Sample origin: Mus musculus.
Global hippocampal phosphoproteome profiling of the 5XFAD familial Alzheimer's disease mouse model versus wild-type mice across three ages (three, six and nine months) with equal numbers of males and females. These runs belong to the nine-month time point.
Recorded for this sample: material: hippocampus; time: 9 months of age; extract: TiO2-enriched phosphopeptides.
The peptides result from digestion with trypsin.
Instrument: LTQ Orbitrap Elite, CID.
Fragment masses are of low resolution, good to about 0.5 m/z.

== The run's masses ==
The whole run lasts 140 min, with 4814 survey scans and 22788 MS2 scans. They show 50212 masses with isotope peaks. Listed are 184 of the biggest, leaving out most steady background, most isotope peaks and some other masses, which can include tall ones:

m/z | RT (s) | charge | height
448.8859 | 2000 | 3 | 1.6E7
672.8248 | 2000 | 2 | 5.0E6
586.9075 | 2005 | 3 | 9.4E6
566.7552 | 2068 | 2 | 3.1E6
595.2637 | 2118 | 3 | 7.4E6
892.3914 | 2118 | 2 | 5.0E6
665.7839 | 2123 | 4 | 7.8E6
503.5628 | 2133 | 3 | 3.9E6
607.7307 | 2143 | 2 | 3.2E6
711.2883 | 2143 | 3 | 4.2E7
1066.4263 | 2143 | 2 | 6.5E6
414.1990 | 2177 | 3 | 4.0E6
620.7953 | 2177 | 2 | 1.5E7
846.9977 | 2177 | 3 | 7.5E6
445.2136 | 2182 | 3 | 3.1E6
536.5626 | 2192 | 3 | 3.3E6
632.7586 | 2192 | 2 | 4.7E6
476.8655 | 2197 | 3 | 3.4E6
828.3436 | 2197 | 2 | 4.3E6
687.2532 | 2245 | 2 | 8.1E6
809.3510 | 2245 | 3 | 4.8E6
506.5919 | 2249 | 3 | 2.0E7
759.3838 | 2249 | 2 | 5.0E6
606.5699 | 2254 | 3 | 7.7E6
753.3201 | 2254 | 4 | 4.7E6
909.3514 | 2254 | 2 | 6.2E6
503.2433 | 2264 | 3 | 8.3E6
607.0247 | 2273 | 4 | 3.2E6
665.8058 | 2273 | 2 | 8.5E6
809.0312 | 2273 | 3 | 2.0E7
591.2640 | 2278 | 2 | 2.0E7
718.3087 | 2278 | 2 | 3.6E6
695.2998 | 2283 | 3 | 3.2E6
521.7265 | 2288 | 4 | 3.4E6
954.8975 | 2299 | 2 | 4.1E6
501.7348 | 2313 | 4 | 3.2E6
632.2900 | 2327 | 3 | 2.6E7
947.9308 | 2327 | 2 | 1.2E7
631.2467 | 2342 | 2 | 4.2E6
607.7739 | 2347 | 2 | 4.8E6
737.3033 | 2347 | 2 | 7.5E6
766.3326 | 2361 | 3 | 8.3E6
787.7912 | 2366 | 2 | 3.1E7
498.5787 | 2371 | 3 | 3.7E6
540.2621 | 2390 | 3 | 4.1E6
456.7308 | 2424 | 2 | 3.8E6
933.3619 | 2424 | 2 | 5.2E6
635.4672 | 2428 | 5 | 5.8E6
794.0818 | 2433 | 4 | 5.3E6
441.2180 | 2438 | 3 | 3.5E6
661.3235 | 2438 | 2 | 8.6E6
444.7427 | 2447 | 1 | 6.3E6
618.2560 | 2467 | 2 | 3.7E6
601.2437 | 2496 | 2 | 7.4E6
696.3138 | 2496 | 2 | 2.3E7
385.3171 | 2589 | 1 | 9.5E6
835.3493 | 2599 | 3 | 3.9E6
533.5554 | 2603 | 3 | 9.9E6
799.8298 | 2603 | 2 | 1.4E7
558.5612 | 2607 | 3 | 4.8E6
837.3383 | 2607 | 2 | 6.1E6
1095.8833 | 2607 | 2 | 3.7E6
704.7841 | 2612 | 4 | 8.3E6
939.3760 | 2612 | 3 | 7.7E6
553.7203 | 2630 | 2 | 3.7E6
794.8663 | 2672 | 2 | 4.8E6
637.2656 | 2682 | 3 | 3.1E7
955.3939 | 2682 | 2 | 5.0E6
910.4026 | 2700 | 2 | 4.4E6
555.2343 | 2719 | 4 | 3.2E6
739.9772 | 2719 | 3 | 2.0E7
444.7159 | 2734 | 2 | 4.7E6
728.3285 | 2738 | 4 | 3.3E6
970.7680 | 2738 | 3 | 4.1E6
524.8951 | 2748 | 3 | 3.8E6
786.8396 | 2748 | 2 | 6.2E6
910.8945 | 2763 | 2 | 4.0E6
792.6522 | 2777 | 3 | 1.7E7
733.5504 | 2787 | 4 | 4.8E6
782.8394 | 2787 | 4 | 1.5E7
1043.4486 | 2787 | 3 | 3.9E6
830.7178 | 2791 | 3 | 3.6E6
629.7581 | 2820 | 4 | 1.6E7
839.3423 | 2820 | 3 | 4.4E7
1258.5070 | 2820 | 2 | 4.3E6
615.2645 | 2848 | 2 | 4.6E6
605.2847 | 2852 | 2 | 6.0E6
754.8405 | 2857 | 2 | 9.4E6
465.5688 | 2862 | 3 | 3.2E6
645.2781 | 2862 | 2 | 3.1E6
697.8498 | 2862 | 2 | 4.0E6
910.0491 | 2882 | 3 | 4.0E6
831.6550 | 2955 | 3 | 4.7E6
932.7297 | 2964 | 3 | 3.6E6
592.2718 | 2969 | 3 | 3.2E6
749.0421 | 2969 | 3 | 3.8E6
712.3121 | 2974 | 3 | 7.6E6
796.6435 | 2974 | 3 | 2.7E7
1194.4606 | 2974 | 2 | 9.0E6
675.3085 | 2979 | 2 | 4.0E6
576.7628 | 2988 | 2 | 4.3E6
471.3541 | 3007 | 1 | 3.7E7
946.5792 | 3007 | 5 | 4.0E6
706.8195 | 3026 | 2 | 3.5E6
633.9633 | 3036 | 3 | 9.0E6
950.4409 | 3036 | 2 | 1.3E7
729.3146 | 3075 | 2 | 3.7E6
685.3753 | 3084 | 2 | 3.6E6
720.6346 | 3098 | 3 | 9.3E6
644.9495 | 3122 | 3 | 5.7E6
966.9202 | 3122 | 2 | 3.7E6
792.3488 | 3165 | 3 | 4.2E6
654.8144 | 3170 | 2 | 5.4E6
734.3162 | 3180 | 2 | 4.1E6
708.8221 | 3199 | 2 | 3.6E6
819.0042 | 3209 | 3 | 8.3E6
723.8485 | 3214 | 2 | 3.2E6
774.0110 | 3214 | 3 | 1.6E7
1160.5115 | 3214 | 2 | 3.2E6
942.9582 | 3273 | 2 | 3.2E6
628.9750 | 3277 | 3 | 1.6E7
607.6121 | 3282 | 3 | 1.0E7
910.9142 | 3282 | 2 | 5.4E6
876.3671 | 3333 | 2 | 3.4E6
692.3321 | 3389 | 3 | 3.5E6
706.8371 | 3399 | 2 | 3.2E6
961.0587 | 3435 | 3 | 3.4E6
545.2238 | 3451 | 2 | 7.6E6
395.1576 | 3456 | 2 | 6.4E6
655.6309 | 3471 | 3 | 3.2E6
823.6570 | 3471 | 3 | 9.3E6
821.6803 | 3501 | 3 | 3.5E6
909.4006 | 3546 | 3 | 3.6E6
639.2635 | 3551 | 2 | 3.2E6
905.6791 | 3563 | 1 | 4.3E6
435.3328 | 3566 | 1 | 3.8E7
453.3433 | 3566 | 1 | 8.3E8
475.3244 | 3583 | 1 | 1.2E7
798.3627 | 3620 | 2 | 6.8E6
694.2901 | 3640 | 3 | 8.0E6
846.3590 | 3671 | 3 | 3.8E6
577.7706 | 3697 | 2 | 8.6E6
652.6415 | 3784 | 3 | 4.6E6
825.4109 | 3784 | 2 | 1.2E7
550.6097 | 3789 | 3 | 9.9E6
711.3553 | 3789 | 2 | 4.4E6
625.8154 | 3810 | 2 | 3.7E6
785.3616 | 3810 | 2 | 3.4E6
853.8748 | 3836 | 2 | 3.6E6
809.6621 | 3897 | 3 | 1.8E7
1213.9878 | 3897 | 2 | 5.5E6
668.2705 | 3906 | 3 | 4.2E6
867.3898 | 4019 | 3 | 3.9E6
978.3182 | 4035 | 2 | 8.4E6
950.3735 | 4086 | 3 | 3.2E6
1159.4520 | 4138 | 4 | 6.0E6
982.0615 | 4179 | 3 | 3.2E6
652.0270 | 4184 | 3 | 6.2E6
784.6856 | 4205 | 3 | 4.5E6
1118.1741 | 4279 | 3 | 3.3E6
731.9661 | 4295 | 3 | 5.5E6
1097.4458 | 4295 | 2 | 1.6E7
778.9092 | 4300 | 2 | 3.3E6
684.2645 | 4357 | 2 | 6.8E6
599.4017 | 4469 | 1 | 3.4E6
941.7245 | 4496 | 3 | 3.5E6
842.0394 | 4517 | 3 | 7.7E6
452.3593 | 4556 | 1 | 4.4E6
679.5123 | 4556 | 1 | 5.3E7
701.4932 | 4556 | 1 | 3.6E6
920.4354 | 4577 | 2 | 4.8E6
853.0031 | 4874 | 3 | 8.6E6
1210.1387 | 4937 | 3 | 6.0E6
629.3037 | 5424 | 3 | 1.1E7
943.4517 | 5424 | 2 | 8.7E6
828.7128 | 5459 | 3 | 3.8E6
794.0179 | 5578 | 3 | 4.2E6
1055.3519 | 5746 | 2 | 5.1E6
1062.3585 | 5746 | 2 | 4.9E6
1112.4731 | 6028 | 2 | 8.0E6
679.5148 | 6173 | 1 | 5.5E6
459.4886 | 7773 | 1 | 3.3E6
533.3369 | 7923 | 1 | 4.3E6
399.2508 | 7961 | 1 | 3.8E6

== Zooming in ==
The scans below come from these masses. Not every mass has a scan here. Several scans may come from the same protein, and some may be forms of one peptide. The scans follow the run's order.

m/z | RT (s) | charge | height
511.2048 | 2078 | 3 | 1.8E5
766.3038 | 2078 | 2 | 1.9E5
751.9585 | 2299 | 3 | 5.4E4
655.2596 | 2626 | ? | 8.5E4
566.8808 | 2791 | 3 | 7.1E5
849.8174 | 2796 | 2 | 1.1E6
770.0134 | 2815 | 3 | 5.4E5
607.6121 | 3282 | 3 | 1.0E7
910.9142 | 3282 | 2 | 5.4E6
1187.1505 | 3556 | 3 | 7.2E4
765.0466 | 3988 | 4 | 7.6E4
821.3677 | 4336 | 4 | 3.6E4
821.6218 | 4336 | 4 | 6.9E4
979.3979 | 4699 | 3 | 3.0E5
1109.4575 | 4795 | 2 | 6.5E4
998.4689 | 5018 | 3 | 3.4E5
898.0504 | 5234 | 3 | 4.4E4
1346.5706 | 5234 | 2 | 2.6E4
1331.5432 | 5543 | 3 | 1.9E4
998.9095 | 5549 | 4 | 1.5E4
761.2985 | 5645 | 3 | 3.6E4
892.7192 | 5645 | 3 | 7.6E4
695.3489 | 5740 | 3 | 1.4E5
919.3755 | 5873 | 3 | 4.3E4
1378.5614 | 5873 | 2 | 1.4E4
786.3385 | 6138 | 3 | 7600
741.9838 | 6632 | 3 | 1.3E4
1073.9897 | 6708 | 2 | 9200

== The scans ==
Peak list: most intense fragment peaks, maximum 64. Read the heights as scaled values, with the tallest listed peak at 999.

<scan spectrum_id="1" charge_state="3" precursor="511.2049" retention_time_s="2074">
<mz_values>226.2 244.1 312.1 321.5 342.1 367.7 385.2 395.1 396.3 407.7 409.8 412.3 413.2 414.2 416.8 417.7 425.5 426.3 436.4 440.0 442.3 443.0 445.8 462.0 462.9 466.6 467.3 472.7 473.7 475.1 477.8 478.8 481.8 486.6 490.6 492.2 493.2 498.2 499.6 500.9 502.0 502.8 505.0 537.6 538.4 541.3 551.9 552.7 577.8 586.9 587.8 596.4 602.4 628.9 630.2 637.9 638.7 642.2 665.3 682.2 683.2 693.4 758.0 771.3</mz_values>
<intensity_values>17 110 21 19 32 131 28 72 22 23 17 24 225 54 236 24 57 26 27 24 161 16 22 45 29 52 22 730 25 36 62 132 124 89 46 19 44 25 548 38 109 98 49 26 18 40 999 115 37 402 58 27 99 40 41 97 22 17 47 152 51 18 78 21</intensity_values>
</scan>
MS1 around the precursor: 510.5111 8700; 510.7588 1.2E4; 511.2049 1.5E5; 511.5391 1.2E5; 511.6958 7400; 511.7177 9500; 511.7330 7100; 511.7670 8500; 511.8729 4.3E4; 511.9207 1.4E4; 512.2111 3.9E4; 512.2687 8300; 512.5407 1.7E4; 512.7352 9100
Match: QEATPRS[Phospho]PC[Carbamidomethyl]T[Phospho]PK (probable)
Source protein: Microtubule-associated protein 1A (Map1a, Q9QYR6)
Assigned peaks: 551.9 [y8^2]; 416.8 [b7-H2O^2 or y6-NH3^2]; 413.2 [b4-NH3]; 682.2 [y5]; 478.8 [parent-H3PO4^3]; 244.1 [y2]; 602.4 [y9^2]; 637.9 [y10^2]; 414.2 [b4-NH3+i]

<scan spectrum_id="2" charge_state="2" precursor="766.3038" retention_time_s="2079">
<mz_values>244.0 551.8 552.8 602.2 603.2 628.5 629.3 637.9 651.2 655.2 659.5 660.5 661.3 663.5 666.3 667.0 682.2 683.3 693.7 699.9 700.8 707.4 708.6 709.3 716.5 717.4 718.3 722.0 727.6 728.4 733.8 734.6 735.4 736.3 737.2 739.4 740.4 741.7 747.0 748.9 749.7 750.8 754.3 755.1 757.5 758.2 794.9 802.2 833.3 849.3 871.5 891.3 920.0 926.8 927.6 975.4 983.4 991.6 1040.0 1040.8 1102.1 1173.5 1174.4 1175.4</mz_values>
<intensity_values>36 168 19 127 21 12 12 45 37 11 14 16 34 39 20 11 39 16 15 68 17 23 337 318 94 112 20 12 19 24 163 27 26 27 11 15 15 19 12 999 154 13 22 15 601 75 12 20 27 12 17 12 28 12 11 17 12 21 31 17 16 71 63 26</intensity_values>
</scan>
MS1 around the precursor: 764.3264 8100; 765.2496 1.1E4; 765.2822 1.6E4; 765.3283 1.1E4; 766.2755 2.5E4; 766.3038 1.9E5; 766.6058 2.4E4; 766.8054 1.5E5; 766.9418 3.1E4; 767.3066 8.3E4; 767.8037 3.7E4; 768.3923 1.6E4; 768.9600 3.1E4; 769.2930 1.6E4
The same neutral mass as scan 1, in a different charge state and at about the same time. Recurring here: that scan's y2, y5, y8^2, y9^2 and y10^2.
Match: QEATPRS[Phospho]PC[Carbamidomethyl]T[Phospho]PK (confident)
Source protein: Microtubule-associated protein 1A (Map1a, Q9QYR6)
Assigned peaks: 757.5 [parent-H2O^2]; 551.8 [y8^2]; 602.2 [y9^2]; 717.4 [parent-H3PO4^2]; 637.9 [y10^2]; 682.2 [y5]; 244.0 [y2]; 833.3 [b7-NH3]; 666.3 [b6-NH3]

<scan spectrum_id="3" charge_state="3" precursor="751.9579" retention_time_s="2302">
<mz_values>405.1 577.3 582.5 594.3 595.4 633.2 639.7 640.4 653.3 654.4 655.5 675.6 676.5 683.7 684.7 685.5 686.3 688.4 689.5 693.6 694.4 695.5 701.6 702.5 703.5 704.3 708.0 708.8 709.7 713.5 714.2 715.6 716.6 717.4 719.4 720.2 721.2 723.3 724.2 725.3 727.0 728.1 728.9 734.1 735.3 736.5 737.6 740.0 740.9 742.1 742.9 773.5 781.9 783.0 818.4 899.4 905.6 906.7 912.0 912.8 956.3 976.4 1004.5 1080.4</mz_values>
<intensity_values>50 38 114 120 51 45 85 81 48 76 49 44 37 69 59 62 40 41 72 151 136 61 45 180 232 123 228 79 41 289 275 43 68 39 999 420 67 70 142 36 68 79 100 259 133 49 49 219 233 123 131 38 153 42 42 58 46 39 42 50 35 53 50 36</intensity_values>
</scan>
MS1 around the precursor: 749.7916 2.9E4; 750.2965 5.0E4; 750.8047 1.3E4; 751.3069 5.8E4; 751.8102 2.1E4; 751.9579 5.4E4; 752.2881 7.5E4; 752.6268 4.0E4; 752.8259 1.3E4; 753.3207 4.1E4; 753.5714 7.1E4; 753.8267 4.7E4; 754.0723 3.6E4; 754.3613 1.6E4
Match: QGDET[Phospho]PS[Phospho]TNNGSDDEKTGLK selected as M+1 (unlikely) or QGDET[Phospho]PSTNNGS[Phospho]DDEKTGLK selected as M+1 (unlikely) or QGDET[Phospho]PS[Phospho]TNN[Deamidated]GSDDEKTGLK (unlikely) or QGDET[Phospho]PST[Phospho]NNGSDDEKTGLK selected as M+1 (unlikely)
Source protein: Rab GTPase-activating protein 1 (Rabgap1, A2AWA9), if the peptide is right
Assigned peaks for the first candidate: 719.4 [parent-H3PO4^3]; 740.9 [b14-H3PO4^2]; 582.5 [y11^2 or b11-H3PO4^2]; 639.7 [y12^2]; 905.6 [y8]

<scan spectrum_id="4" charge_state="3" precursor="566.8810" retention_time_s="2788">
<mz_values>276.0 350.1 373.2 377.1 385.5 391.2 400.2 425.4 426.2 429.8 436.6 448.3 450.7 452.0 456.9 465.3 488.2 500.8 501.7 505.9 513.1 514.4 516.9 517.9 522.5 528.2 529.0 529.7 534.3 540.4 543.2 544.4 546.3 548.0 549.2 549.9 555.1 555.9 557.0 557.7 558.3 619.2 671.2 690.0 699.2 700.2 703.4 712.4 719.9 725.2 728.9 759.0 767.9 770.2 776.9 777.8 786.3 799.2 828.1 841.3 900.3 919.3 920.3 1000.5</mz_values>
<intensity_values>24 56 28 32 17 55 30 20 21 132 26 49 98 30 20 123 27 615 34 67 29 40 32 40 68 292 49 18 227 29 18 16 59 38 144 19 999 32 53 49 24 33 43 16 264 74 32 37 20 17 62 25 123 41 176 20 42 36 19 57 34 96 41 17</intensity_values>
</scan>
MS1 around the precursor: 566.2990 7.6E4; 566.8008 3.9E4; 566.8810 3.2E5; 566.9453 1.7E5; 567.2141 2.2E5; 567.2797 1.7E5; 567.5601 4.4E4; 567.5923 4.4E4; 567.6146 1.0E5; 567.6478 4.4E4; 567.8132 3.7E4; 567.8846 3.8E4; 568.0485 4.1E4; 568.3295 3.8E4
Match: SHWDDGTNDS[Phospho]DLEK (confident)
Source protein: Microtubule-associated protein 1A (Map1a, Q9QYR6)
Assigned peaks: 500.8 [y8^2]; 534.3 [parent-H3PO4^3]; 776.9 [b13^2]; 549.2 [b10-H3PO4^2]; 767.9 [b13-H2O^2]; 450.7 [y7^2]; 671.2 [y5]; 786.3 [y6]; 712.4 [b12^2]; 799.2 [b7]; 900.3 [y7]; 400.2 [b7^2]; 276.0 [y2]

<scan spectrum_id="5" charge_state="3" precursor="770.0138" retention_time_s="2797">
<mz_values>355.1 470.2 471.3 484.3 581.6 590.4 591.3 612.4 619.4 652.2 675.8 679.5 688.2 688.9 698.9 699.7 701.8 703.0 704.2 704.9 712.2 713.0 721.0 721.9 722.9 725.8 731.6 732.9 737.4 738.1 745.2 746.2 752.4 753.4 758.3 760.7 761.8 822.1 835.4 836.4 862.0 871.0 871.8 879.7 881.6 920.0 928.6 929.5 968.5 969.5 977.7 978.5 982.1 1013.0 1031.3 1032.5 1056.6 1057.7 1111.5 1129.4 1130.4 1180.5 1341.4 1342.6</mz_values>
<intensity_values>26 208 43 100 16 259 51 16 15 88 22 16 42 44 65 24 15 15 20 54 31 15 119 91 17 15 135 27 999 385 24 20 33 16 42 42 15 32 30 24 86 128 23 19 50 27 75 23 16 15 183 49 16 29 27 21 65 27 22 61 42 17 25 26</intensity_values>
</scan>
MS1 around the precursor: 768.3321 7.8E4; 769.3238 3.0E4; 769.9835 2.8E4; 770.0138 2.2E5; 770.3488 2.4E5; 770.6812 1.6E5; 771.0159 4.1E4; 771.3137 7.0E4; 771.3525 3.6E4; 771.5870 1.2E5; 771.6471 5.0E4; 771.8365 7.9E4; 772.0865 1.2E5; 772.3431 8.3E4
Match: VPSAPGQES[Phospho]PVPDTKST[Phospho]PPTR (possible) or VPSAPGQES[Phospho]PVPDTKS[Phospho]TPPTR (possible) or VPSAPGQES[Phospho]PVPDT[Phospho]KSTPPTR (unlikely)
Source protein: Microtubule-associated protein 1A (Map1a, Q9QYR6)
Assigned peaks for the first candidate: 737.4 [parent-H3PO4^3]; 590.4 [y10^2]; 470.2 [y4]; 977.7 [y17^2]; 871.0 [b17-H3PO4^2]; 484.3 [y8^2]; 652.2 [y17^3]; 1129.4 [b11]; 471.3 [y4+i]; 1130.4 [b11+i]; 688.2 [y12^2]; 835.4 [b9-H3PO4]; 1013.0 [y18^2]; 1031.3 [b11-H3PO4]; 1342.6 [b13+i]; 1341.4 [b13]; 1111.5 [b11-H2O]; 1032.5 [b11-H3PO4+i]; 1180.5 [y11-H3PO4]

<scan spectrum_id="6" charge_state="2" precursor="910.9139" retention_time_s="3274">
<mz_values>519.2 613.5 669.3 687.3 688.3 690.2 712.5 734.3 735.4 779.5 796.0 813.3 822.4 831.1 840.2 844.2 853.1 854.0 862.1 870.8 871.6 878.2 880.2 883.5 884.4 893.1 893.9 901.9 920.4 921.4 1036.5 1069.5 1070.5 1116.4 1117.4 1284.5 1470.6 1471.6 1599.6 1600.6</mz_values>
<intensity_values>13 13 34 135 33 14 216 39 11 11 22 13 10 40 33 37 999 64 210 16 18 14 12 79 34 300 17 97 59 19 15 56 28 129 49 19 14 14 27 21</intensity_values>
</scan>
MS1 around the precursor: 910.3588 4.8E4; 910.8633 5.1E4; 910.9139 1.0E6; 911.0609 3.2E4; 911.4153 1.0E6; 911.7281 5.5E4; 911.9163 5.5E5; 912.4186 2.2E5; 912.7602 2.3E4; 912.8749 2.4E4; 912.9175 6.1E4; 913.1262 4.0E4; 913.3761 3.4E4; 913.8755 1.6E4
Match: ETS[Phospho]PTRGEPVPAWEGK (probable)
Source protein: Microtubule-associated protein 1A (Map1a, Q9QYR6)
Assigned peaks: 712.5 [y13^2]; 862.1 [parent-H3PO4^2]; 687.3 [y6]; 1116.4 [b10-H2O]; 901.9 [parent-H2O^2]; 883.5 [y8]; 920.4 [b8-H2O]; 1069.5 [y10]; 734.3 [b6-H2O]; 884.4 [y8+i]; 669.3 [y6-H2O]; 688.3 [y6+i]; 840.2 [b8-H3PO4]; 1070.5 [y10+i]; 1599.6 [b14-H2O]; 796.0 [y14^2]; 1036.5 [b10-H3PO4]

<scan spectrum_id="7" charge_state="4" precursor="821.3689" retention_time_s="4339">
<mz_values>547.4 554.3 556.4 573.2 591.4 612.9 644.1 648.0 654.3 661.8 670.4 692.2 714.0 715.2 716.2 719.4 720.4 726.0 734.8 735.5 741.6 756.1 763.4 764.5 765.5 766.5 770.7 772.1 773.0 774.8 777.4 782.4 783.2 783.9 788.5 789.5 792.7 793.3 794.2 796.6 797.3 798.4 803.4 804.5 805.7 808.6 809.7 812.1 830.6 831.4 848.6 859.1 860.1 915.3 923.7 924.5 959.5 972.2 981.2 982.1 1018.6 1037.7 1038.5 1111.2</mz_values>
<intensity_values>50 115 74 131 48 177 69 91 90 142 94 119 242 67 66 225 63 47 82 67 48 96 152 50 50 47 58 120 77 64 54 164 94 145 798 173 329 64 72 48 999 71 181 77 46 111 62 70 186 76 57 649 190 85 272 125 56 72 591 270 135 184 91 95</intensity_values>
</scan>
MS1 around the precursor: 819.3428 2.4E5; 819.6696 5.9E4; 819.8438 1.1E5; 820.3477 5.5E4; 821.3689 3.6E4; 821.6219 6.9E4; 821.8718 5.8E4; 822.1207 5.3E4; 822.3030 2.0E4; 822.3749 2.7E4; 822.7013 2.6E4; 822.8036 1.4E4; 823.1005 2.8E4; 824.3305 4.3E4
Match: YSEERES[Phospho]TFLDEGPNEQEITPLQHTPR (possible) or YS[Phospho]EERESTFLDEGPNEQEITPLQHTPR (unlikely) or YSEEREST[Phospho]FLDEGPNEQEITPLQHTPR (unlikely)
Source protein: Microtubule-associated protein 1A (Map1a, Q9QYR6)
Assigned peaks for the first candidate: 797.3 [parent-H3PO4^4]; 859.1 [y15^2]; 981.2 [y17^2]; 923.7 [y16^2]; 719.4 [b11^2]; 830.6 [y14^2 or y21^3]; 803.4 [b13-H2O^2]; 612.9 [b10-H3PO4^2]; 763.4 [b13-H3PO4^2]; 783.9 [b12^2]; 661.8 [b10^2]; 573.2 [y15^3]; 692.2 [y18^3]; 1111.2 [y19^2 or b18^2]; 670.4 [b11-H3PO4^2]; 734.8 [b12-H3PO4^2]; 556.4 [b9-H3PO4^2]; 794.2 [b6]; 848.6 [y7]

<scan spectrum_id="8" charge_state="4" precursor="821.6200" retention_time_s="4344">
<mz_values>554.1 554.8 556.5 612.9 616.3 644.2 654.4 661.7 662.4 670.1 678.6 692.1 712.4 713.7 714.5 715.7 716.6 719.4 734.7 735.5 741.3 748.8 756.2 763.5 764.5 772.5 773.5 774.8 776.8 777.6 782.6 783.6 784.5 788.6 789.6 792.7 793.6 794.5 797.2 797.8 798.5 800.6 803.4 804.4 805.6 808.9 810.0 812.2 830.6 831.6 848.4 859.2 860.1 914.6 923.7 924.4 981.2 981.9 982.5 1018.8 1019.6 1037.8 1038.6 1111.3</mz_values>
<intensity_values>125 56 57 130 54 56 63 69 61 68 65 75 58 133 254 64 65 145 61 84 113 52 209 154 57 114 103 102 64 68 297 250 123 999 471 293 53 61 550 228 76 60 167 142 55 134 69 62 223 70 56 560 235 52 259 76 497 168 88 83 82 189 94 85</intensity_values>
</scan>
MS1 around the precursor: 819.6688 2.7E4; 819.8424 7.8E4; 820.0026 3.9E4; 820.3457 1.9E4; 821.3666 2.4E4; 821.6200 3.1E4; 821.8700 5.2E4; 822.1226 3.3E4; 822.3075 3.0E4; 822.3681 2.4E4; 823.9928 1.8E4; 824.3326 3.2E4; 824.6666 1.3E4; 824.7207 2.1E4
Match: YSEERES[Phospho]TFLDEGPNEQEITPLQHTPR selected as M+1 (possible) or YS[Phospho]EERESTFLDEGPNEQEITPLQHTPR selected as M+1 (unlikely) or YSEEREST[Phospho]FLDEGPNEQEITPLQHTPR selected as M+1 (unlikely)
Source protein: Microtubule-associated protein 1A (Map1a, Q9QYR6)
Assigned peaks for the first candidate: 859.2 [y15^2]; 797.2 [parent-H3PO4^4]; 981.2 [y17^2]; 923.7 [y16^2]; 830.6 [y14^2 or y21^3]; 803.4 [b13-H2O^2]; 763.5 [b13-H3PO4^2]; 719.4 [b11^2]; 612.9 [b10-H3PO4^2]; 554.1 [y14^3]; 982.5 [b16^2]; 1111.3 [y19^2 or b18^2]; 556.5 [b9-H3PO4^2]; 848.4 [y7]

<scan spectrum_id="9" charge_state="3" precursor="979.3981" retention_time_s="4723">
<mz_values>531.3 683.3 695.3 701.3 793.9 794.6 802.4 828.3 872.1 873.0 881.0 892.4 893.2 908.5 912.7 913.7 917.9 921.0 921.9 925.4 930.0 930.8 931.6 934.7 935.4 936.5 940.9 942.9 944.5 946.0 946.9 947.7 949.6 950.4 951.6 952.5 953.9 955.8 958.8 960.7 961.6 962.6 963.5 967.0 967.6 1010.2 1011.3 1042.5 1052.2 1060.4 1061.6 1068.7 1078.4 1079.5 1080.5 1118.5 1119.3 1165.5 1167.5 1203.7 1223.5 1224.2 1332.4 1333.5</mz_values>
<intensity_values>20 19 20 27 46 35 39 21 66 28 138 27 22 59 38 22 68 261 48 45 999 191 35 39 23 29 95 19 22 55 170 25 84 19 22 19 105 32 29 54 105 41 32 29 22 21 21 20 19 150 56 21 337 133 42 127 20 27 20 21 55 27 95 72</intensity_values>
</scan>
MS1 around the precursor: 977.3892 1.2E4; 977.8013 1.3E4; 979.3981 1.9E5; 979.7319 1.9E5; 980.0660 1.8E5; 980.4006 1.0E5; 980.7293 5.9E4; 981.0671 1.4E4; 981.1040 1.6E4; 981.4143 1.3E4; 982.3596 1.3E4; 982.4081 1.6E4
Match: TEATQGLDYVPSAGTIS[Phospho]PTS[Phospho]S[Phospho]LEEDK (possible) or TEATQGLDYVPSAGTIS[Phospho]PT[Phospho]SS[Phospho]LEEDK (unlikely) or TEATQGLDYVPSAGTIS[Phospho]PT[Phospho]S[Phospho]SLEEDK (unlikely)
Source protein: Microtubule-associated protein 1A (Map1a, Q9QYR6), if the peptide is right
Assigned peaks for the first candidate: 930.0 [y16^2]; 1078.4 [b10]; 921.0 [y16-H2O^2]; 946.9 [parent-H3PO4^3]; 881.0 [y16-H3PO4^2 or y15^2]; 1079.5 [b10+i]; 1118.5 [y19^2]; 1332.4 [y10]; 802.4 [y13^2]; 936.5 [b19-H3PO4^2]; 1165.5 [y9]; 701.3 [b7]

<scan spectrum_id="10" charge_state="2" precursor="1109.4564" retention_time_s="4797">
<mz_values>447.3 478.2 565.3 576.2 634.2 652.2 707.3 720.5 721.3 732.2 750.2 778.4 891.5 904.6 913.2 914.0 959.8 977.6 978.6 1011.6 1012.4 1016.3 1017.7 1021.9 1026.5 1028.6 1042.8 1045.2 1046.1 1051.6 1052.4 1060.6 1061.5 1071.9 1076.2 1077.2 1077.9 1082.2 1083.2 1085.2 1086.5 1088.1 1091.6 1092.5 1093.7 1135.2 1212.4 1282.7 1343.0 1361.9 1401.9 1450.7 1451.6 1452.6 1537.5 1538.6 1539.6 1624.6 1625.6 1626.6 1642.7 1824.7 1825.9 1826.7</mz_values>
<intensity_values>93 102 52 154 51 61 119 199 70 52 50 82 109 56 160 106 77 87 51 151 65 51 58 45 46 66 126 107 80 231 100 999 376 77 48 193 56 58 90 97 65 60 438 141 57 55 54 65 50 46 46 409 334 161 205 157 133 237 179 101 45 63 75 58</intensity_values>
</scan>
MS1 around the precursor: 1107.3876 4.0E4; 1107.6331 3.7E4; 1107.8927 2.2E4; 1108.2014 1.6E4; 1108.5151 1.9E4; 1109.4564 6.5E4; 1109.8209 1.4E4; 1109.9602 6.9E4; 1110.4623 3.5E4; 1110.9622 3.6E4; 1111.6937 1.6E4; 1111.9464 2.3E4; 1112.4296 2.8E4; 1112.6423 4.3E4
Match: S[Phospho]PESLSSPAM[Oxidation]EDLAMEWGGK (probable)
Source protein: Microtubule-associated protein 1A (Map1a, Q9QYR6)
Assigned peaks: 1060.6 [parent-H3PO4^2]; 1450.7 [y13]; 1451.6 [y13+i]; 1624.6 [y15 or b15-H2O]; 1537.5 [y14]; 913.2 [y17^2]; 1538.6 [y14+i]; 576.2 [y5 or b5-H2O]; 707.3 [y6]; 891.5 [y8]; 447.3 [y4]; 1083.2 [b10]; 977.6 [y18^2]; 778.4 [y7]; 1825.9 [y17+i]; 1282.7 [y11]; 1824.7 [y17]; 1212.4 [b11]; 750.2 [b7-H2O]; 1642.7 [b15]

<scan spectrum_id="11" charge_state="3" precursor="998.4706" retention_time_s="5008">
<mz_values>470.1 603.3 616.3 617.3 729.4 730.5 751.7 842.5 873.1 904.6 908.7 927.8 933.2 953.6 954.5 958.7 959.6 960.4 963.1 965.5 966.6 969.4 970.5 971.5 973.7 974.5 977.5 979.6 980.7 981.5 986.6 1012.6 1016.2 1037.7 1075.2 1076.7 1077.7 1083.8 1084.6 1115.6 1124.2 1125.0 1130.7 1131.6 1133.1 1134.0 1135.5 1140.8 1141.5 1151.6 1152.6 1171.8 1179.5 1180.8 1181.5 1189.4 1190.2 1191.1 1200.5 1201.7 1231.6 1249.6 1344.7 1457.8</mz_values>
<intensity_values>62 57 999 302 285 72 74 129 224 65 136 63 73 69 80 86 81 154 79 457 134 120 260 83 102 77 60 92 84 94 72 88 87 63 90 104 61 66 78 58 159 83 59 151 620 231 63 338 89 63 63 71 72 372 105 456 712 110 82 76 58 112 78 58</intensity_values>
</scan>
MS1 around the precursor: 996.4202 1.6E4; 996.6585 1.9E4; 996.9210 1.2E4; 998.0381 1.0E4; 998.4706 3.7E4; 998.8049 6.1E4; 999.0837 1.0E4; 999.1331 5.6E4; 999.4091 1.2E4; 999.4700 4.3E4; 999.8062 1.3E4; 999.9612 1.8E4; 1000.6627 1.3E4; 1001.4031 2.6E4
Match: S[Phospho]PQAQDTLGSLAGGQTGC[Carbamidomethyl]TIQLLPEQDK (likely) or SPQAQDT[Phospho]LGSLAGGQTGC[Carbamidomethyl]TIQLLPEQDK (unlikely)
Source protein: Microtubule-associated protein 1A (Map1a, Q9QYR6)
Assigned peaks for the first candidate: 616.3 [y5]; 1133.1 [b22^2]; 1189.4 [b23^2 or b24-H3PO4^2]; 1180.8 [b23-H2O^2]; 1140.8 [b23-H3PO4^2]; 617.3 [y5+i]; 729.4 [y6]; 970.5 [y8]; 873.1 [y16^2]; 1124.2 [b22-H2O^2]; 960.4 [b9-H2O]; 908.7 [y17^2]; 842.5 [y7]; 1249.6 [b12]; 1076.7 [b21^2]; 1012.6 [b20^2]; 971.5 [y8+i]; 1344.7 [y11]; 730.5 [y6+i]; 953.6 [y8-NH3]; 1151.6 [b12-H3PO4]; 1231.6 [b12-H2O]

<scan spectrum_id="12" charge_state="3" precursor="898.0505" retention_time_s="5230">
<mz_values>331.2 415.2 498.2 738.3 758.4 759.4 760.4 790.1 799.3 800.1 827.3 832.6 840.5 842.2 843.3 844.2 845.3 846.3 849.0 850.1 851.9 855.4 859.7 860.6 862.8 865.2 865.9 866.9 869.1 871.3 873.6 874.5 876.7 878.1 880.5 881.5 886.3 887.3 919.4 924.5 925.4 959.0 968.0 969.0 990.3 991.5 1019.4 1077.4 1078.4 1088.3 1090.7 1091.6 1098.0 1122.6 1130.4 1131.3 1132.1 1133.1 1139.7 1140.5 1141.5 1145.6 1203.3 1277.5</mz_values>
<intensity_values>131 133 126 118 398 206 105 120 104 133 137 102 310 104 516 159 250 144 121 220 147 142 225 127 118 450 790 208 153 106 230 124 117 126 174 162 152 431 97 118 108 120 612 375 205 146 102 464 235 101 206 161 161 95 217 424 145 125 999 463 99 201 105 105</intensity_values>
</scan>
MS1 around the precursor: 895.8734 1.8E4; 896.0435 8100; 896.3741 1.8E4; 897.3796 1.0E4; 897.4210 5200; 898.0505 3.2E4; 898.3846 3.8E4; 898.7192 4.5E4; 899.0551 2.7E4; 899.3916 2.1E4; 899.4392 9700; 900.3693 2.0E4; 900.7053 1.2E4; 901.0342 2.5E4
Match: DLWPM[Oxidation]VSPEDTQSLSFSEES[Phospho]PSK (likely) or DLWPM[Oxidation]VSPEDTQSLSFSEESPS[Phospho]K (unlikely)
Source protein: Microtubule-associated protein 1A (Map1a, Q9QYR6)
Assigned peaks for the first candidate: 1139.7 [y20^2]; 968.0 [y17^2]; 843.3 [y7]; 1077.4 [y9]; 865.2 [parent-H3PO4^3]; 758.4 [b6]; 845.3 [b7]; 1078.4 [y9+i]; 759.4 [b6+i]; 1090.7 [y20-H3PO4^2 or y19^2]; 990.3 [y8]; 1098.0 [b19^2]; 844.2 [y7+i]; 851.9 [b15^2]; 991.5 [y8+i]; 846.3 [b7+i]; 827.3 [b7-H2O]; 415.2 [b3]; 331.2 [y3]; 498.2 [y4]; 924.5 [y16^2 or b8-H2O]; 738.3 [y6-H2O]; 1277.5 [y11]; 799.3 [b14-H2O^2]

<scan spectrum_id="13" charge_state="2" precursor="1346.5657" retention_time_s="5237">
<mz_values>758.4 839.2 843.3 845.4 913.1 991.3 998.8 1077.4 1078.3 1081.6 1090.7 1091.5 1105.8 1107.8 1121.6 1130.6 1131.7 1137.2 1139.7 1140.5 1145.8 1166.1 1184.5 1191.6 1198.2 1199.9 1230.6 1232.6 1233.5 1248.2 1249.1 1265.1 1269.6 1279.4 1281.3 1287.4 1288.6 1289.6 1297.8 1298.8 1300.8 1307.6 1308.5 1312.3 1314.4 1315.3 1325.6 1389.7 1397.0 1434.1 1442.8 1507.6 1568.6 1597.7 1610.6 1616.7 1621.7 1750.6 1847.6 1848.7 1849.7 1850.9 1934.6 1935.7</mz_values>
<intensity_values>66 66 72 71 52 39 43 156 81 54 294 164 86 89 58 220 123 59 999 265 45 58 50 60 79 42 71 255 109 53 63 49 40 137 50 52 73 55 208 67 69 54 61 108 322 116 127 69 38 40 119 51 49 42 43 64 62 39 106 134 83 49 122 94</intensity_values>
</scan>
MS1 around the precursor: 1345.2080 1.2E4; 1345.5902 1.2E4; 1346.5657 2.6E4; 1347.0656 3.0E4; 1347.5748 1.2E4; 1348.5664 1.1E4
Match: DLWPM[Oxidation]VSPEDTQSLSFSEES[Phospho]PSK (likely) or DLWPM[Oxidation]VSPEDTQSLSFSEESPS[Phospho]K (unlikely) or DLWPM[Oxidation]VSPEDTQSLSFS[Phospho]EESPSK (unlikely)
Source protein: Microtubule-associated protein 1A (Map1a, Q9QYR6)
Assigned peaks for the first candidate: 1139.7 [y20^2]; 1090.7 [y20-H3PO4^2 or y19^2]; 1232.6 [y21^2]; 1130.6 [y20-H2O^2]; 1297.8 [parent-H3PO4^2]; 1077.4 [y9]; 1848.7 [y16+i]; 1934.6 [y17]; 1847.6 [y16]; 1078.3 [y9+i]; 843.3 [y7]; 845.4 [b7]; 758.4 [b6]; 1621.7 [y14]; 1307.6 [y12-H3PO4]; 1287.4 [b11]; 1597.7 [b14-H2O]; 1750.6 [y15]

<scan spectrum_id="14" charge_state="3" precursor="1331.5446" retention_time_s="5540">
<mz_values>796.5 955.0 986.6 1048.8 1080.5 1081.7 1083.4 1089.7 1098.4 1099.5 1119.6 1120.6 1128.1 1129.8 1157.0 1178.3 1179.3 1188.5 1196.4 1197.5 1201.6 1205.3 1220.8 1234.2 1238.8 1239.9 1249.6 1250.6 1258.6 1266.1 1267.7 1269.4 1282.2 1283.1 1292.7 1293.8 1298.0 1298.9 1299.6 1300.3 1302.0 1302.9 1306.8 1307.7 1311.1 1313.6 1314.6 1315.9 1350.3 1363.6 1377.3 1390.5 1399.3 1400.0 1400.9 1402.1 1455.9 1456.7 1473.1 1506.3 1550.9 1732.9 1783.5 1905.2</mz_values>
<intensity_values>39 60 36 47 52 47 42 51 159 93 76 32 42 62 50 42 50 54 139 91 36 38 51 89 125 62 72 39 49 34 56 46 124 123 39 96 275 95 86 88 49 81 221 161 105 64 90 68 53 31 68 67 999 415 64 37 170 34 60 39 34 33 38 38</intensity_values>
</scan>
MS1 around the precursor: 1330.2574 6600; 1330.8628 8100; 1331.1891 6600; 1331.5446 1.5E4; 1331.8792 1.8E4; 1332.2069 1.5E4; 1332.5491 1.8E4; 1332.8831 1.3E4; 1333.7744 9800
Match: LPQSGS[Phospho]QSSMIPS[Phospho]PPEDDEEEDNDEPLLSGFGDVSK (unlikely) or LPQS[Phospho]GSQSSMIPS[Phospho]PPEDDEEEDNDEPLLSGFGDVSK (unlikely) or LPQSGSQS[Phospho]SMIPS[Phospho]PPEDDEEEDNDEPLLSGFGDVSK (unlikely)
Source protein: Rab GTPase-activating protein 1 (Rabgap1, A2AWA9), if the peptide is right
Assigned peaks for the first candidate: 1399.3 [y25^2]; 1306.8 [b23-H2O^2 or b23-NH3^2]; 1455.9 [y26^2]; 1098.4 [b11-H3PO4]; 1196.4 [b11]; 1293.8 [b12]; 1099.5 [b11-H3PO4+i]; 1197.5 [b11+i]; 1119.6 [y11]; 1083.4 [b10]; 796.5 [y8]; 1120.6 [y11+i]; 1363.6 [y13]

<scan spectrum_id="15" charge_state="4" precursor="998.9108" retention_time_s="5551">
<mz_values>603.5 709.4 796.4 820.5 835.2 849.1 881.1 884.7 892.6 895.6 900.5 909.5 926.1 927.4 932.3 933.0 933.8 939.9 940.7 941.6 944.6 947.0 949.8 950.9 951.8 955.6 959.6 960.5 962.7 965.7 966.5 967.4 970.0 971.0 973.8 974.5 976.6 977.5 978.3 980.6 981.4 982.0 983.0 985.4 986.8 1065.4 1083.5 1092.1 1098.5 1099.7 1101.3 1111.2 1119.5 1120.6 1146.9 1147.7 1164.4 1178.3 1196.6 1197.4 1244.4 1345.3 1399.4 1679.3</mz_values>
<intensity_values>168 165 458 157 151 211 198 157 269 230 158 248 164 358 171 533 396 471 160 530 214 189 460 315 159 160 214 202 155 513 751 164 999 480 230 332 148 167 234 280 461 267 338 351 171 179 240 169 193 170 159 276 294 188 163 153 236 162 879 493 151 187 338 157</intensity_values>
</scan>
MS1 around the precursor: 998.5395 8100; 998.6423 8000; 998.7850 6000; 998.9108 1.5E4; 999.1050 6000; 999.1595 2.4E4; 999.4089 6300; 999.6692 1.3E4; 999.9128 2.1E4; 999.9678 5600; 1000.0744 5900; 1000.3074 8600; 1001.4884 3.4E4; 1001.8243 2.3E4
Match: LPQSGS[Phospho]QSSMIPS[Phospho]PPEDDEEEDNDEPLLSGFGDVSK (unlikely) or LPQSGSQS[Phospho]SMIPS[Phospho]PPEDDEEEDNDEPLLSGFGDVSK (unlikely) or LPQS[Phospho]GSQSSMIPS[Phospho]PPEDDEEEDNDEPLLSGFGDVSK (unlikely)
Source protein: Rab GTPase-activating protein 1 (Rabgap1, A2AWA9), if the peptide is right
Assigned peaks for the first candidate: 1196.6 [b11]; 1197.4 [b11+i]; 796.4 [y8]; 985.4 [b10-H3PO4]; 1399.4 [y25^2]; 974.5 [parent-H3PO4^4]; 1119.5 [y11]; 892.6 [y9-NH3 or b16^2]; 909.5 [y9]; 1083.5 [b10]; 1098.5 [b11-H3PO4]; 1120.6 [y11+i]; 1065.4 [b10-H2O]; 1099.7 [b11-H3PO4+i]; 709.4 [y7]; 926.1 [y17^2]

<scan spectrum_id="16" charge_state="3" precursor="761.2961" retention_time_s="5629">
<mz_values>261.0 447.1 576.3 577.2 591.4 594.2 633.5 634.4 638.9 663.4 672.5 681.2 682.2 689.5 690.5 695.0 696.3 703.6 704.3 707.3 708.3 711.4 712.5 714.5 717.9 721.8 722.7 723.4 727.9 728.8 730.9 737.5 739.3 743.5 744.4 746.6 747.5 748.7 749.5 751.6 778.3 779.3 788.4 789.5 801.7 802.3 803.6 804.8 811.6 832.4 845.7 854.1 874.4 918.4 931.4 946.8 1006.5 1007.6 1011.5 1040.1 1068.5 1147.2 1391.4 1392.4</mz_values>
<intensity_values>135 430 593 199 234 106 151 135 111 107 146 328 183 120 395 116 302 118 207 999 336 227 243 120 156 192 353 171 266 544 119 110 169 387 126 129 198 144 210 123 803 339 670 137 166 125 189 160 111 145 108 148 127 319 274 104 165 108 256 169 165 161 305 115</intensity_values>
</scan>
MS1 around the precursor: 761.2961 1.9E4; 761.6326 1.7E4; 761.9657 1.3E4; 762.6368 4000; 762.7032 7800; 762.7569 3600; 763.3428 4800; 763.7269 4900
Relative to scan 10, the neutral mass is about 63.97 Da heavier. Recurring here: that scan's y4, y6 and y7. Shifted by that mass: that scan's b10 to 1147.2.
Match: S[Phospho]PESLSS[Phospho]PAMEDLAMEWGGK (likely) or SPES[Phospho]LSS[Phospho]PAMEDLAMEWGGK (unlikely) or S[Phospho]PESLS[Phospho]SPAMEDLAMEWGGK (unlikely)
Source protein: Microtubule-associated protein 1A (Map1a, Q9QYR6)
Assigned peaks for the first candidate: 707.3 [y6]; 778.3 [y7]; 788.4 [b14^2]; 576.3 [y5]; 728.8 [parent-H3PO4^3]; 447.1 [y4]; 779.3 [y7+i]; 708.3 [y6+i]; 681.2 [b6]; 918.4 [b16^2]; 1391.4 [b12]; 696.3 [b12^2]; 1011.5 [b17^2]; 704.3 [b13-H3PO4^2]; 577.2 [y5+i]; 682.2 [b6+i]; 1040.1 [b18^2]; 739.3 [b14-H3PO4^2]; 801.7 [y14^2]; 1068.5 [b19^2]; 1006.5 [y9]; 1147.2 [b10]; 717.9 [y13^2]; 261.0 [y3]; 1392.4 [b12+i]; 638.9 [b11^2]; 1007.6 [y9+i]; 594.2 [b5]

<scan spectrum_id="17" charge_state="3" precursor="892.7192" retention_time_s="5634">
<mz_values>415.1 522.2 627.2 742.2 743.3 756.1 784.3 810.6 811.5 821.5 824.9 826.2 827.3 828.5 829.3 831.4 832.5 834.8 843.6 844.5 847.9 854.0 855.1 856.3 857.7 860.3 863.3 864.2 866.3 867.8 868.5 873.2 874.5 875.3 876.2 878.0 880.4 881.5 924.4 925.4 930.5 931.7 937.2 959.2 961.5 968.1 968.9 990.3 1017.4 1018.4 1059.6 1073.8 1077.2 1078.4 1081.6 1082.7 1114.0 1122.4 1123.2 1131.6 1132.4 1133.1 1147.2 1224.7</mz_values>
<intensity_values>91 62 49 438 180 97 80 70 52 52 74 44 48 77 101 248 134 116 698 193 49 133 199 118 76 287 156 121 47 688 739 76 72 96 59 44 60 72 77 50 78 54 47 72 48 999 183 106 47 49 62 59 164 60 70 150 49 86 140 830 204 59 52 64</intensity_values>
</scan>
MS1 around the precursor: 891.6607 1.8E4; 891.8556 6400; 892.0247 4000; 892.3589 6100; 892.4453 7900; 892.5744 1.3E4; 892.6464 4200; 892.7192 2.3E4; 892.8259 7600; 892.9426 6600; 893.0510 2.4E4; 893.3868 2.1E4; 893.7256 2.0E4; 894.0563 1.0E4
Match: DLWPMVSPEDTQSLSFSEES[Phospho]PSK (likely) or DLWPMVSPEDTQSLSFSEESPS[Phospho]K (unlikely)
Source protein: Microtubule-associated protein 1A (Map1a, Q9QYR6)
Assigned peaks for the first candidate: 968.1 [y17^2]; 1131.6 [y20^2]; 843.6 [b15^2 or y7]; 742.2 [b6]; 860.3 [parent-H3PO4^3]; 743.3 [b6+i]; 1077.2 [y9]; 1082.7 [y20-H3PO4^2 or y19^2]; 834.8 [b15-H2O^2]; 990.3 [y8]; 829.3 [b7]; 756.1 [y6]; 875.3 [y16-H3PO4^2]; 415.1 [b3]; 1122.4 [y20-H2O^2]; 924.4 [y16^2]; 1224.7 [y21^2]; 1078.4 [y9+i]; 627.2 [y5]; 1017.4 [y18^2]

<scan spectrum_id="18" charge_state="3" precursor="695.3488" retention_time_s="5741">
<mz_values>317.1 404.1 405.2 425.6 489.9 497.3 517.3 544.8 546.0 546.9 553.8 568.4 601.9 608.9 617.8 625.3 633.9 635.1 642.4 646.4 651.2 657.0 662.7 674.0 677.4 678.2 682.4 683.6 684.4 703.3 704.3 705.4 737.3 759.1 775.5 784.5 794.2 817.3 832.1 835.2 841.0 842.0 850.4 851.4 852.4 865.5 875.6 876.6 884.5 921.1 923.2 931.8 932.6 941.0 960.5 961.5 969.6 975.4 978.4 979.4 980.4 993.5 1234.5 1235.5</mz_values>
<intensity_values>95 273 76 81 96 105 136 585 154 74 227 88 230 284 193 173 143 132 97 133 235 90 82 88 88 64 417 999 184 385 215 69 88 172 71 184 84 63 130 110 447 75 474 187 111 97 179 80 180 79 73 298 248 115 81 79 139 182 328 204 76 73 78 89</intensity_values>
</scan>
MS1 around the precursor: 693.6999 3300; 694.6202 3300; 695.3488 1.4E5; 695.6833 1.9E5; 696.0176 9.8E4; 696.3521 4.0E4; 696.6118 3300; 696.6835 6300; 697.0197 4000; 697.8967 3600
Match: QLS[Phospho]PESLGTLQFGELSLGK (confident)
Source protein: Microtubule-associated protein 1A (Map1a, Q9QYR6)
Assigned peaks: 544.8 [b10-H2O^2]; 850.4 [y8]; 841.0 [b15^2]; 703.3 [y7]; 978.4 [y9 or y18^2]; 608.9 [b11-H2O^2]; 404.1 [y4]; 553.8 [b10^2]; 704.3 [y7+i]; 617.8 [b11^2]; 851.4 [y8+i]; 784.5 [b14^2]; 975.4 [b9-H2O]; 884.5 [b16^2]; 625.3 [y12^2]; 969.6 [b18^2 or y18-H2O^2]; 517.3 [y5]; 646.4 [y6]; 941.0 [b17^2]; 835.2 [b7]; 497.3 [b9^2]; 642.4 [b12-H3PO4^2]; 489.9 [y9^2]; 317.1 [y3]; 737.3 [b7-H3PO4]; 794.2 [b8-H3PO4]; 662.7 [parent-H3PO4^3]; 960.5 [b18-H2O^2 or y9-H2O]; 1234.5 [b11]; 405.2 [y4+i]; 993.5 [b9]; 775.5 [b14-H2O^2]; 817.3 [b7-H2O]

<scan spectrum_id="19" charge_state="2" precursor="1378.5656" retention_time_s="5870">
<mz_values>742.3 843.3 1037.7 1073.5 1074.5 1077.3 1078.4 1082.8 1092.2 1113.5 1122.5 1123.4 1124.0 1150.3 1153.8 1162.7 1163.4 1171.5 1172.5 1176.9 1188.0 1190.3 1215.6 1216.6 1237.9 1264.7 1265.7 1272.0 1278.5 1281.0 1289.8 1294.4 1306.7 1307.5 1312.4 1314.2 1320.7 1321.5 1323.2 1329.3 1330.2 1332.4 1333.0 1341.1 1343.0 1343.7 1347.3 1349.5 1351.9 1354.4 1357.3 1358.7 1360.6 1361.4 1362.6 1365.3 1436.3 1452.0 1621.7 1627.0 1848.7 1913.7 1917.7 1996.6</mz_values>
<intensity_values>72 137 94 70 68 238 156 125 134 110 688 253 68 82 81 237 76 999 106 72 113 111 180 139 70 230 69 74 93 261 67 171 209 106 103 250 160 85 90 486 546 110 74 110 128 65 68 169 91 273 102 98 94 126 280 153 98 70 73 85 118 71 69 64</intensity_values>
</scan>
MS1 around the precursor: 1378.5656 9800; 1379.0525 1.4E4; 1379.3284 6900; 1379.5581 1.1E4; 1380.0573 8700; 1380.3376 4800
Match: DLWPMVS[Phospho]PEDTQSLSFSEES[Phospho]PSK (likely) or DLWPMVS[Phospho]PEDTQSLSFSEESPS[Phospho]K (unlikely) or DLWPMVS[Phospho]PEDTQSLSFS[Phospho]EESPSK (unlikely)
Source protein: Microtubule-associated protein 1A (Map1a, Q9QYR6)
Assigned peaks for the first candidate: 1171.5 [y20^2]; 1122.5 [y20-H3PO4^2]; 1329.3 [parent-H3PO4^2]; 1077.3 [y9]; 1264.7 [y21^2]; 1215.6 [y21-H3PO4^2]; 1078.4 [y9+i]; 843.3 [y7]; 1190.3 [y10]; 1272.0 [y22-H3PO4^2]; 1621.7 [y14]; 742.3 [b6]; 1913.7 [b16]; 1996.6 [y17-H2O]

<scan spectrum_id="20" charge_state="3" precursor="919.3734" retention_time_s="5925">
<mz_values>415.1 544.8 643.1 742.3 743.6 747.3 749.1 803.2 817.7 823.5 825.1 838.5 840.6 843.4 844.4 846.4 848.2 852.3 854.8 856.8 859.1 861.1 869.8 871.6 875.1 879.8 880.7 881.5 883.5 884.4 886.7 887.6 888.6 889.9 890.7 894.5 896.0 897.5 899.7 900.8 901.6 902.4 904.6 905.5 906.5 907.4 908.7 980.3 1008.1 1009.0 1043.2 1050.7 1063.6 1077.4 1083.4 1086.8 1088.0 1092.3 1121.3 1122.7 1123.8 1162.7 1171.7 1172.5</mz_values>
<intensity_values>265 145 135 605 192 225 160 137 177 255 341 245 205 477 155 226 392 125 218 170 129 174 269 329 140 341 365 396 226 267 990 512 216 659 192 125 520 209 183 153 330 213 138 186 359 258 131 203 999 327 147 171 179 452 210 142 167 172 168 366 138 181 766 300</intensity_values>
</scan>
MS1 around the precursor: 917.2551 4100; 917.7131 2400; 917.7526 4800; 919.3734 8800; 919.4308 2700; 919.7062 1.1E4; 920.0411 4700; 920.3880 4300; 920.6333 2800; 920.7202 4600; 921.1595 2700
Match: DLWPMVS[Phospho]PEDTQSLSFSEES[Phospho]PSK (possible) or DLWPMVS[Phospho]PEDTQSLSFSEESPS[Phospho]K (unlikely) or DLWPMVS[Phospho]PEDTQSLSFS[Phospho]EESPSK (unlikely) or DLWPMVSPEDTQS[Phospho]LSFSEES[Phospho]PSK (unlikely)
Source protein: Microtubule-associated protein 1A (Map1a, Q9QYR6), if the peptide is right
Assigned peaks for the first candidate: 1008.1 [y17^2]; 886.7 [parent-H3PO4^3]; 1171.7 [y20^2]; 742.3 [b6]; 843.4 [y7]; 1077.4 [y9]; 1122.7 [y19^2 or y20-H3PO4^2]; 415.1 [b3]; 840.6 [b14^2]; 844.4 [y7+i]; 908.7 [b16-H3PO4^2]

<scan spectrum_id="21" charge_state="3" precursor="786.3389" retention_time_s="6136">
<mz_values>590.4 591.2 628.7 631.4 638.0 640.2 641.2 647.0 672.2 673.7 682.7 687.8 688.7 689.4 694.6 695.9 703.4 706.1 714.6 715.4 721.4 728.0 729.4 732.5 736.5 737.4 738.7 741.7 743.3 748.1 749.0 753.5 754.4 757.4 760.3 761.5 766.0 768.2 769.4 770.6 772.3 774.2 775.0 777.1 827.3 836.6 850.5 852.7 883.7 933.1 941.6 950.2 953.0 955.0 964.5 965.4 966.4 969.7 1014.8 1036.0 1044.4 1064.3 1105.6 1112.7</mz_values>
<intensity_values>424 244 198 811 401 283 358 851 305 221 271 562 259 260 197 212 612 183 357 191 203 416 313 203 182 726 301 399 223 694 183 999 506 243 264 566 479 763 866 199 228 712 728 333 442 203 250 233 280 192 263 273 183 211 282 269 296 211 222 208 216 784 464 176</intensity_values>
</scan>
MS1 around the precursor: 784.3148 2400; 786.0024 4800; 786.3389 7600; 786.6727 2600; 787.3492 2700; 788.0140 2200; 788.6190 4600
Match: SASS[Phospho]S[Phospho]EELINTLNFLDEAQK selected as M+1 (unlikely) or SAS[Phospho]SS[Phospho]EELINTLNFLDEAQK selected as M+1 (unlikely) or S[Phospho]ASSS[Phospho]EELINTLNFLDEAQK selected as M+1 (unlikely) or SAS[Phospho]S[Phospho]SEELINTLNFLDEAQK selected as M+1 (unlikely)
Source protein: EH domain-binding protein 1 (Ehbp1, Q69ZW3), if the peptide is right
Assigned peaks for the first candidate: 753.5 [parent-H3PO4^3]; 647.0 [y11^2]; 1064.3 [b9]; 703.4 [y6]; 1105.6 [b19^2]; 827.3 [b14^2]; 590.4 [y5]; 966.4 [b9-H3PO4]; 640.2 [b11^2]; 964.5 [y8]; 760.3 [y13^2]; 941.6 [b16^2]; 850.5 [y7]

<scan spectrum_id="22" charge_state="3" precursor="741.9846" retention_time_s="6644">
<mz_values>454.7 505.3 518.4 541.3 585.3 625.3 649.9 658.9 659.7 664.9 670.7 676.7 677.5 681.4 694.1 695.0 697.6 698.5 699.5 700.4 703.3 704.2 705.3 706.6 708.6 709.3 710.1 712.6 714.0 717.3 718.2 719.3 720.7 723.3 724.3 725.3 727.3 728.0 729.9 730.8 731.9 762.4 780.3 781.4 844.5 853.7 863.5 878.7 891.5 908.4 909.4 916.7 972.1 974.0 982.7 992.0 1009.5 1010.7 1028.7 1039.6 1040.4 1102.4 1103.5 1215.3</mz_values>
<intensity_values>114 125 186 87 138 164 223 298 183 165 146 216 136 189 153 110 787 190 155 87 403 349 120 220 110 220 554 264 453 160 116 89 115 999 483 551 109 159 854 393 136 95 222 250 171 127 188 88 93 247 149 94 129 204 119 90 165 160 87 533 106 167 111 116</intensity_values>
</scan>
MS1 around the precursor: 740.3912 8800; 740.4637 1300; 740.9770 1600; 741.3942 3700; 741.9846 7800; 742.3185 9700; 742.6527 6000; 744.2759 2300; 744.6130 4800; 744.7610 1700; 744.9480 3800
Match: ELALS[Phospho]S[Phospho]PEDLTQDFEELK (probable)
Source protein: Microtubule-associated protein 1A (Map1a, Q9QYR6)
Assigned peaks: 1039.6 [b17^2]; 714.0 [b12-H2O^2]; 658.9 [b11^2]; 908.4 [y7]; 780.3 [y6]; 709.3 [parent-H3PO4^3]; 518.4 [y4]; 1102.4 [b9]; 1009.5 [y8]; 909.4 [y7+i]; 853.7 [b14^2]; 1215.3 [b10]; 1103.5 [b9+i]

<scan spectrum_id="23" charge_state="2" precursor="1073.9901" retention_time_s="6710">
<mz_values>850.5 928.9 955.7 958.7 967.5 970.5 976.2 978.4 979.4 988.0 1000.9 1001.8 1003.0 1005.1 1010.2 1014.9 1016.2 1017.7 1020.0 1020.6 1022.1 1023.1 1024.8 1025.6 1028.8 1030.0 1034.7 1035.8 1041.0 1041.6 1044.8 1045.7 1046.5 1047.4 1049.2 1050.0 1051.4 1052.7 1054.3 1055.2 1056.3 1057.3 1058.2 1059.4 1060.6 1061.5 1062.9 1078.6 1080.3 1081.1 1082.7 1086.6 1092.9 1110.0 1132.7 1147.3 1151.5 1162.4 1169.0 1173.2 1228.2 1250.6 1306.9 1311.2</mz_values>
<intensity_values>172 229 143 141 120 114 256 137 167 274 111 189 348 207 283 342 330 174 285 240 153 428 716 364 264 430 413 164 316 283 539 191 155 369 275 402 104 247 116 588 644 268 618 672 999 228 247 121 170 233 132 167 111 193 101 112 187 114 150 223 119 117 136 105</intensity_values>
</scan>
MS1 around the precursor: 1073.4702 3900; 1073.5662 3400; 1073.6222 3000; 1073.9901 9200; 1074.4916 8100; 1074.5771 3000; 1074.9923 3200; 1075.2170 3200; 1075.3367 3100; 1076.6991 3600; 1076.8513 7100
Match: [Gln->pyro-Glu]-QLS[Phospho]PES[Phospho]LGTLQFGELSLGK (possible)
Source protein: Microtubule-associated protein 1A (Map1a, Q9QYR6), if the peptide is right
Assigned peaks: 1024.8 [parent-H3PO4^2]; 1056.3 [b9]; 1057.3 [b9+i]; 1151.5 [b10-H2O]; 850.5 [y8]; 978.4 [y9]

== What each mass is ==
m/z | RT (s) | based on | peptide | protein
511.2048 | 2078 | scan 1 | QEATPRS[Phospho]PC[Carbamidomethyl]T[Phospho]PK | Map1a
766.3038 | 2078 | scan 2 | QEATPRS[Phospho]PC[Carbamidomethyl]T[Phospho]PK | Map1a
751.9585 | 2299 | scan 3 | QGDET[Phospho]PS[Phospho]TNNGSDDEKTGLK selected as M+1 (only a guess) | Rabgap1, if the peptide is right
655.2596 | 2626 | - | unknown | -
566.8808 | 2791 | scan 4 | SHWDDGTNDS[Phospho]DLEK | Map1a
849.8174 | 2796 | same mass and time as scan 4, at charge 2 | SHWDDGTNDS[Phospho]DLEK | Map1a
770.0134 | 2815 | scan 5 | VPSAPGQES[Phospho]PVPDTKST[Phospho]PPTR (site uncertain) | Map1a
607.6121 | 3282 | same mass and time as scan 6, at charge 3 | ETS[Phospho]PTRGEPVPAWEGK | Map1a
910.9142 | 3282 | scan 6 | ETS[Phospho]PTRGEPVPAWEGK | Map1a
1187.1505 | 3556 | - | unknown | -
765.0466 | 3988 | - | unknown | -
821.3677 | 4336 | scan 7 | YSEERES[Phospho]TFLDEGPNEQEITPLQHTPR (site uncertain) | Map1a
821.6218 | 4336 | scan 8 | YSEERES[Phospho]TFLDEGPNEQEITPLQHTPR selected as M+1 (site uncertain) | Map1a
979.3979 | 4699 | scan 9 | TEATQGLDYVPSAGTIS[Phospho]PTS[Phospho]S[Phospho]LEEDK (uncertain) | Map1a, if the peptide is right
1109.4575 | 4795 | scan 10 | S[Phospho]PESLSSPAM[Oxidation]EDLAMEWGGK | Map1a
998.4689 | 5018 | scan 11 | S[Phospho]PQAQDTLGSLAGGQTGC[Carbamidomethyl]TIQLLPEQDK (site uncertain) | Map1a
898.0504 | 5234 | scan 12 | DLWPM[Oxidation]VSPEDTQSLSFSEES[Phospho]PSK (site uncertain) | Map1a
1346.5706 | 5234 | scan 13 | DLWPM[Oxidation]VSPEDTQSLSFSEES[Phospho]PSK (site uncertain) | Map1a
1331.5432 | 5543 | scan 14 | LPQSGS[Phospho]QSSMIPS[Phospho]PPEDDEEEDNDEPLLSGFGDVSK (only a guess) | Rabgap1, if the peptide is right
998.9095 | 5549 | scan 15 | LPQSGS[Phospho]QSSMIPS[Phospho]PPEDDEEEDNDEPLLSGFGDVSK (only a guess) | Rabgap1, if the peptide is right
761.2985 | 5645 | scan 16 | S[Phospho]PESLSS[Phospho]PAMEDLAMEWGGK (site uncertain) | Map1a
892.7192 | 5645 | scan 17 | DLWPMVSPEDTQSLSFSEES[Phospho]PSK (site uncertain) | Map1a
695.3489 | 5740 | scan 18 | QLS[Phospho]PESLGTLQFGELSLGK | Map1a
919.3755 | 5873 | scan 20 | DLWPMVS[Phospho]PEDTQSLSFSEES[Phospho]PSK (uncertain) | Map1a, if the peptide is right
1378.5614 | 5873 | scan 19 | DLWPMVS[Phospho]PEDTQSLSFSEES[Phospho]PSK (site uncertain) | Map1a
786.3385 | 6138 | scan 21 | SASS[Phospho]S[Phospho]EELINTLNFLDEAQK selected as M+1 (only a guess) | Ehbp1, if the peptide is right
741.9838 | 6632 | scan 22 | ELALS[Phospho]S[Phospho]PEDLTQDFEELK | Map1a
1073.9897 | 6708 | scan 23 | [Gln->pyro-Glu]-QLS[Phospho]PES[Phospho]LGTLQFGELSLGK (uncertain) | Map1a, if the peptide is right

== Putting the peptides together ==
- Scans 1, 2, 4, 5, 6, 7, 8, 10, 11, 12, 13, 16, 17, 18, 19 and 22: 10 peptides of Microtubule-associated protein 1A (Map1a, Q9QYR6). These scans cover residues 522-539, 1062-1089, 1153-1164, 1171-1193, 1203-1221, 1310-1329, 1632-1647, 1693-1719, 1781-1801 and 2073-2086 of its 2776 residues. Scans 9, 20 and 23 may belong here too.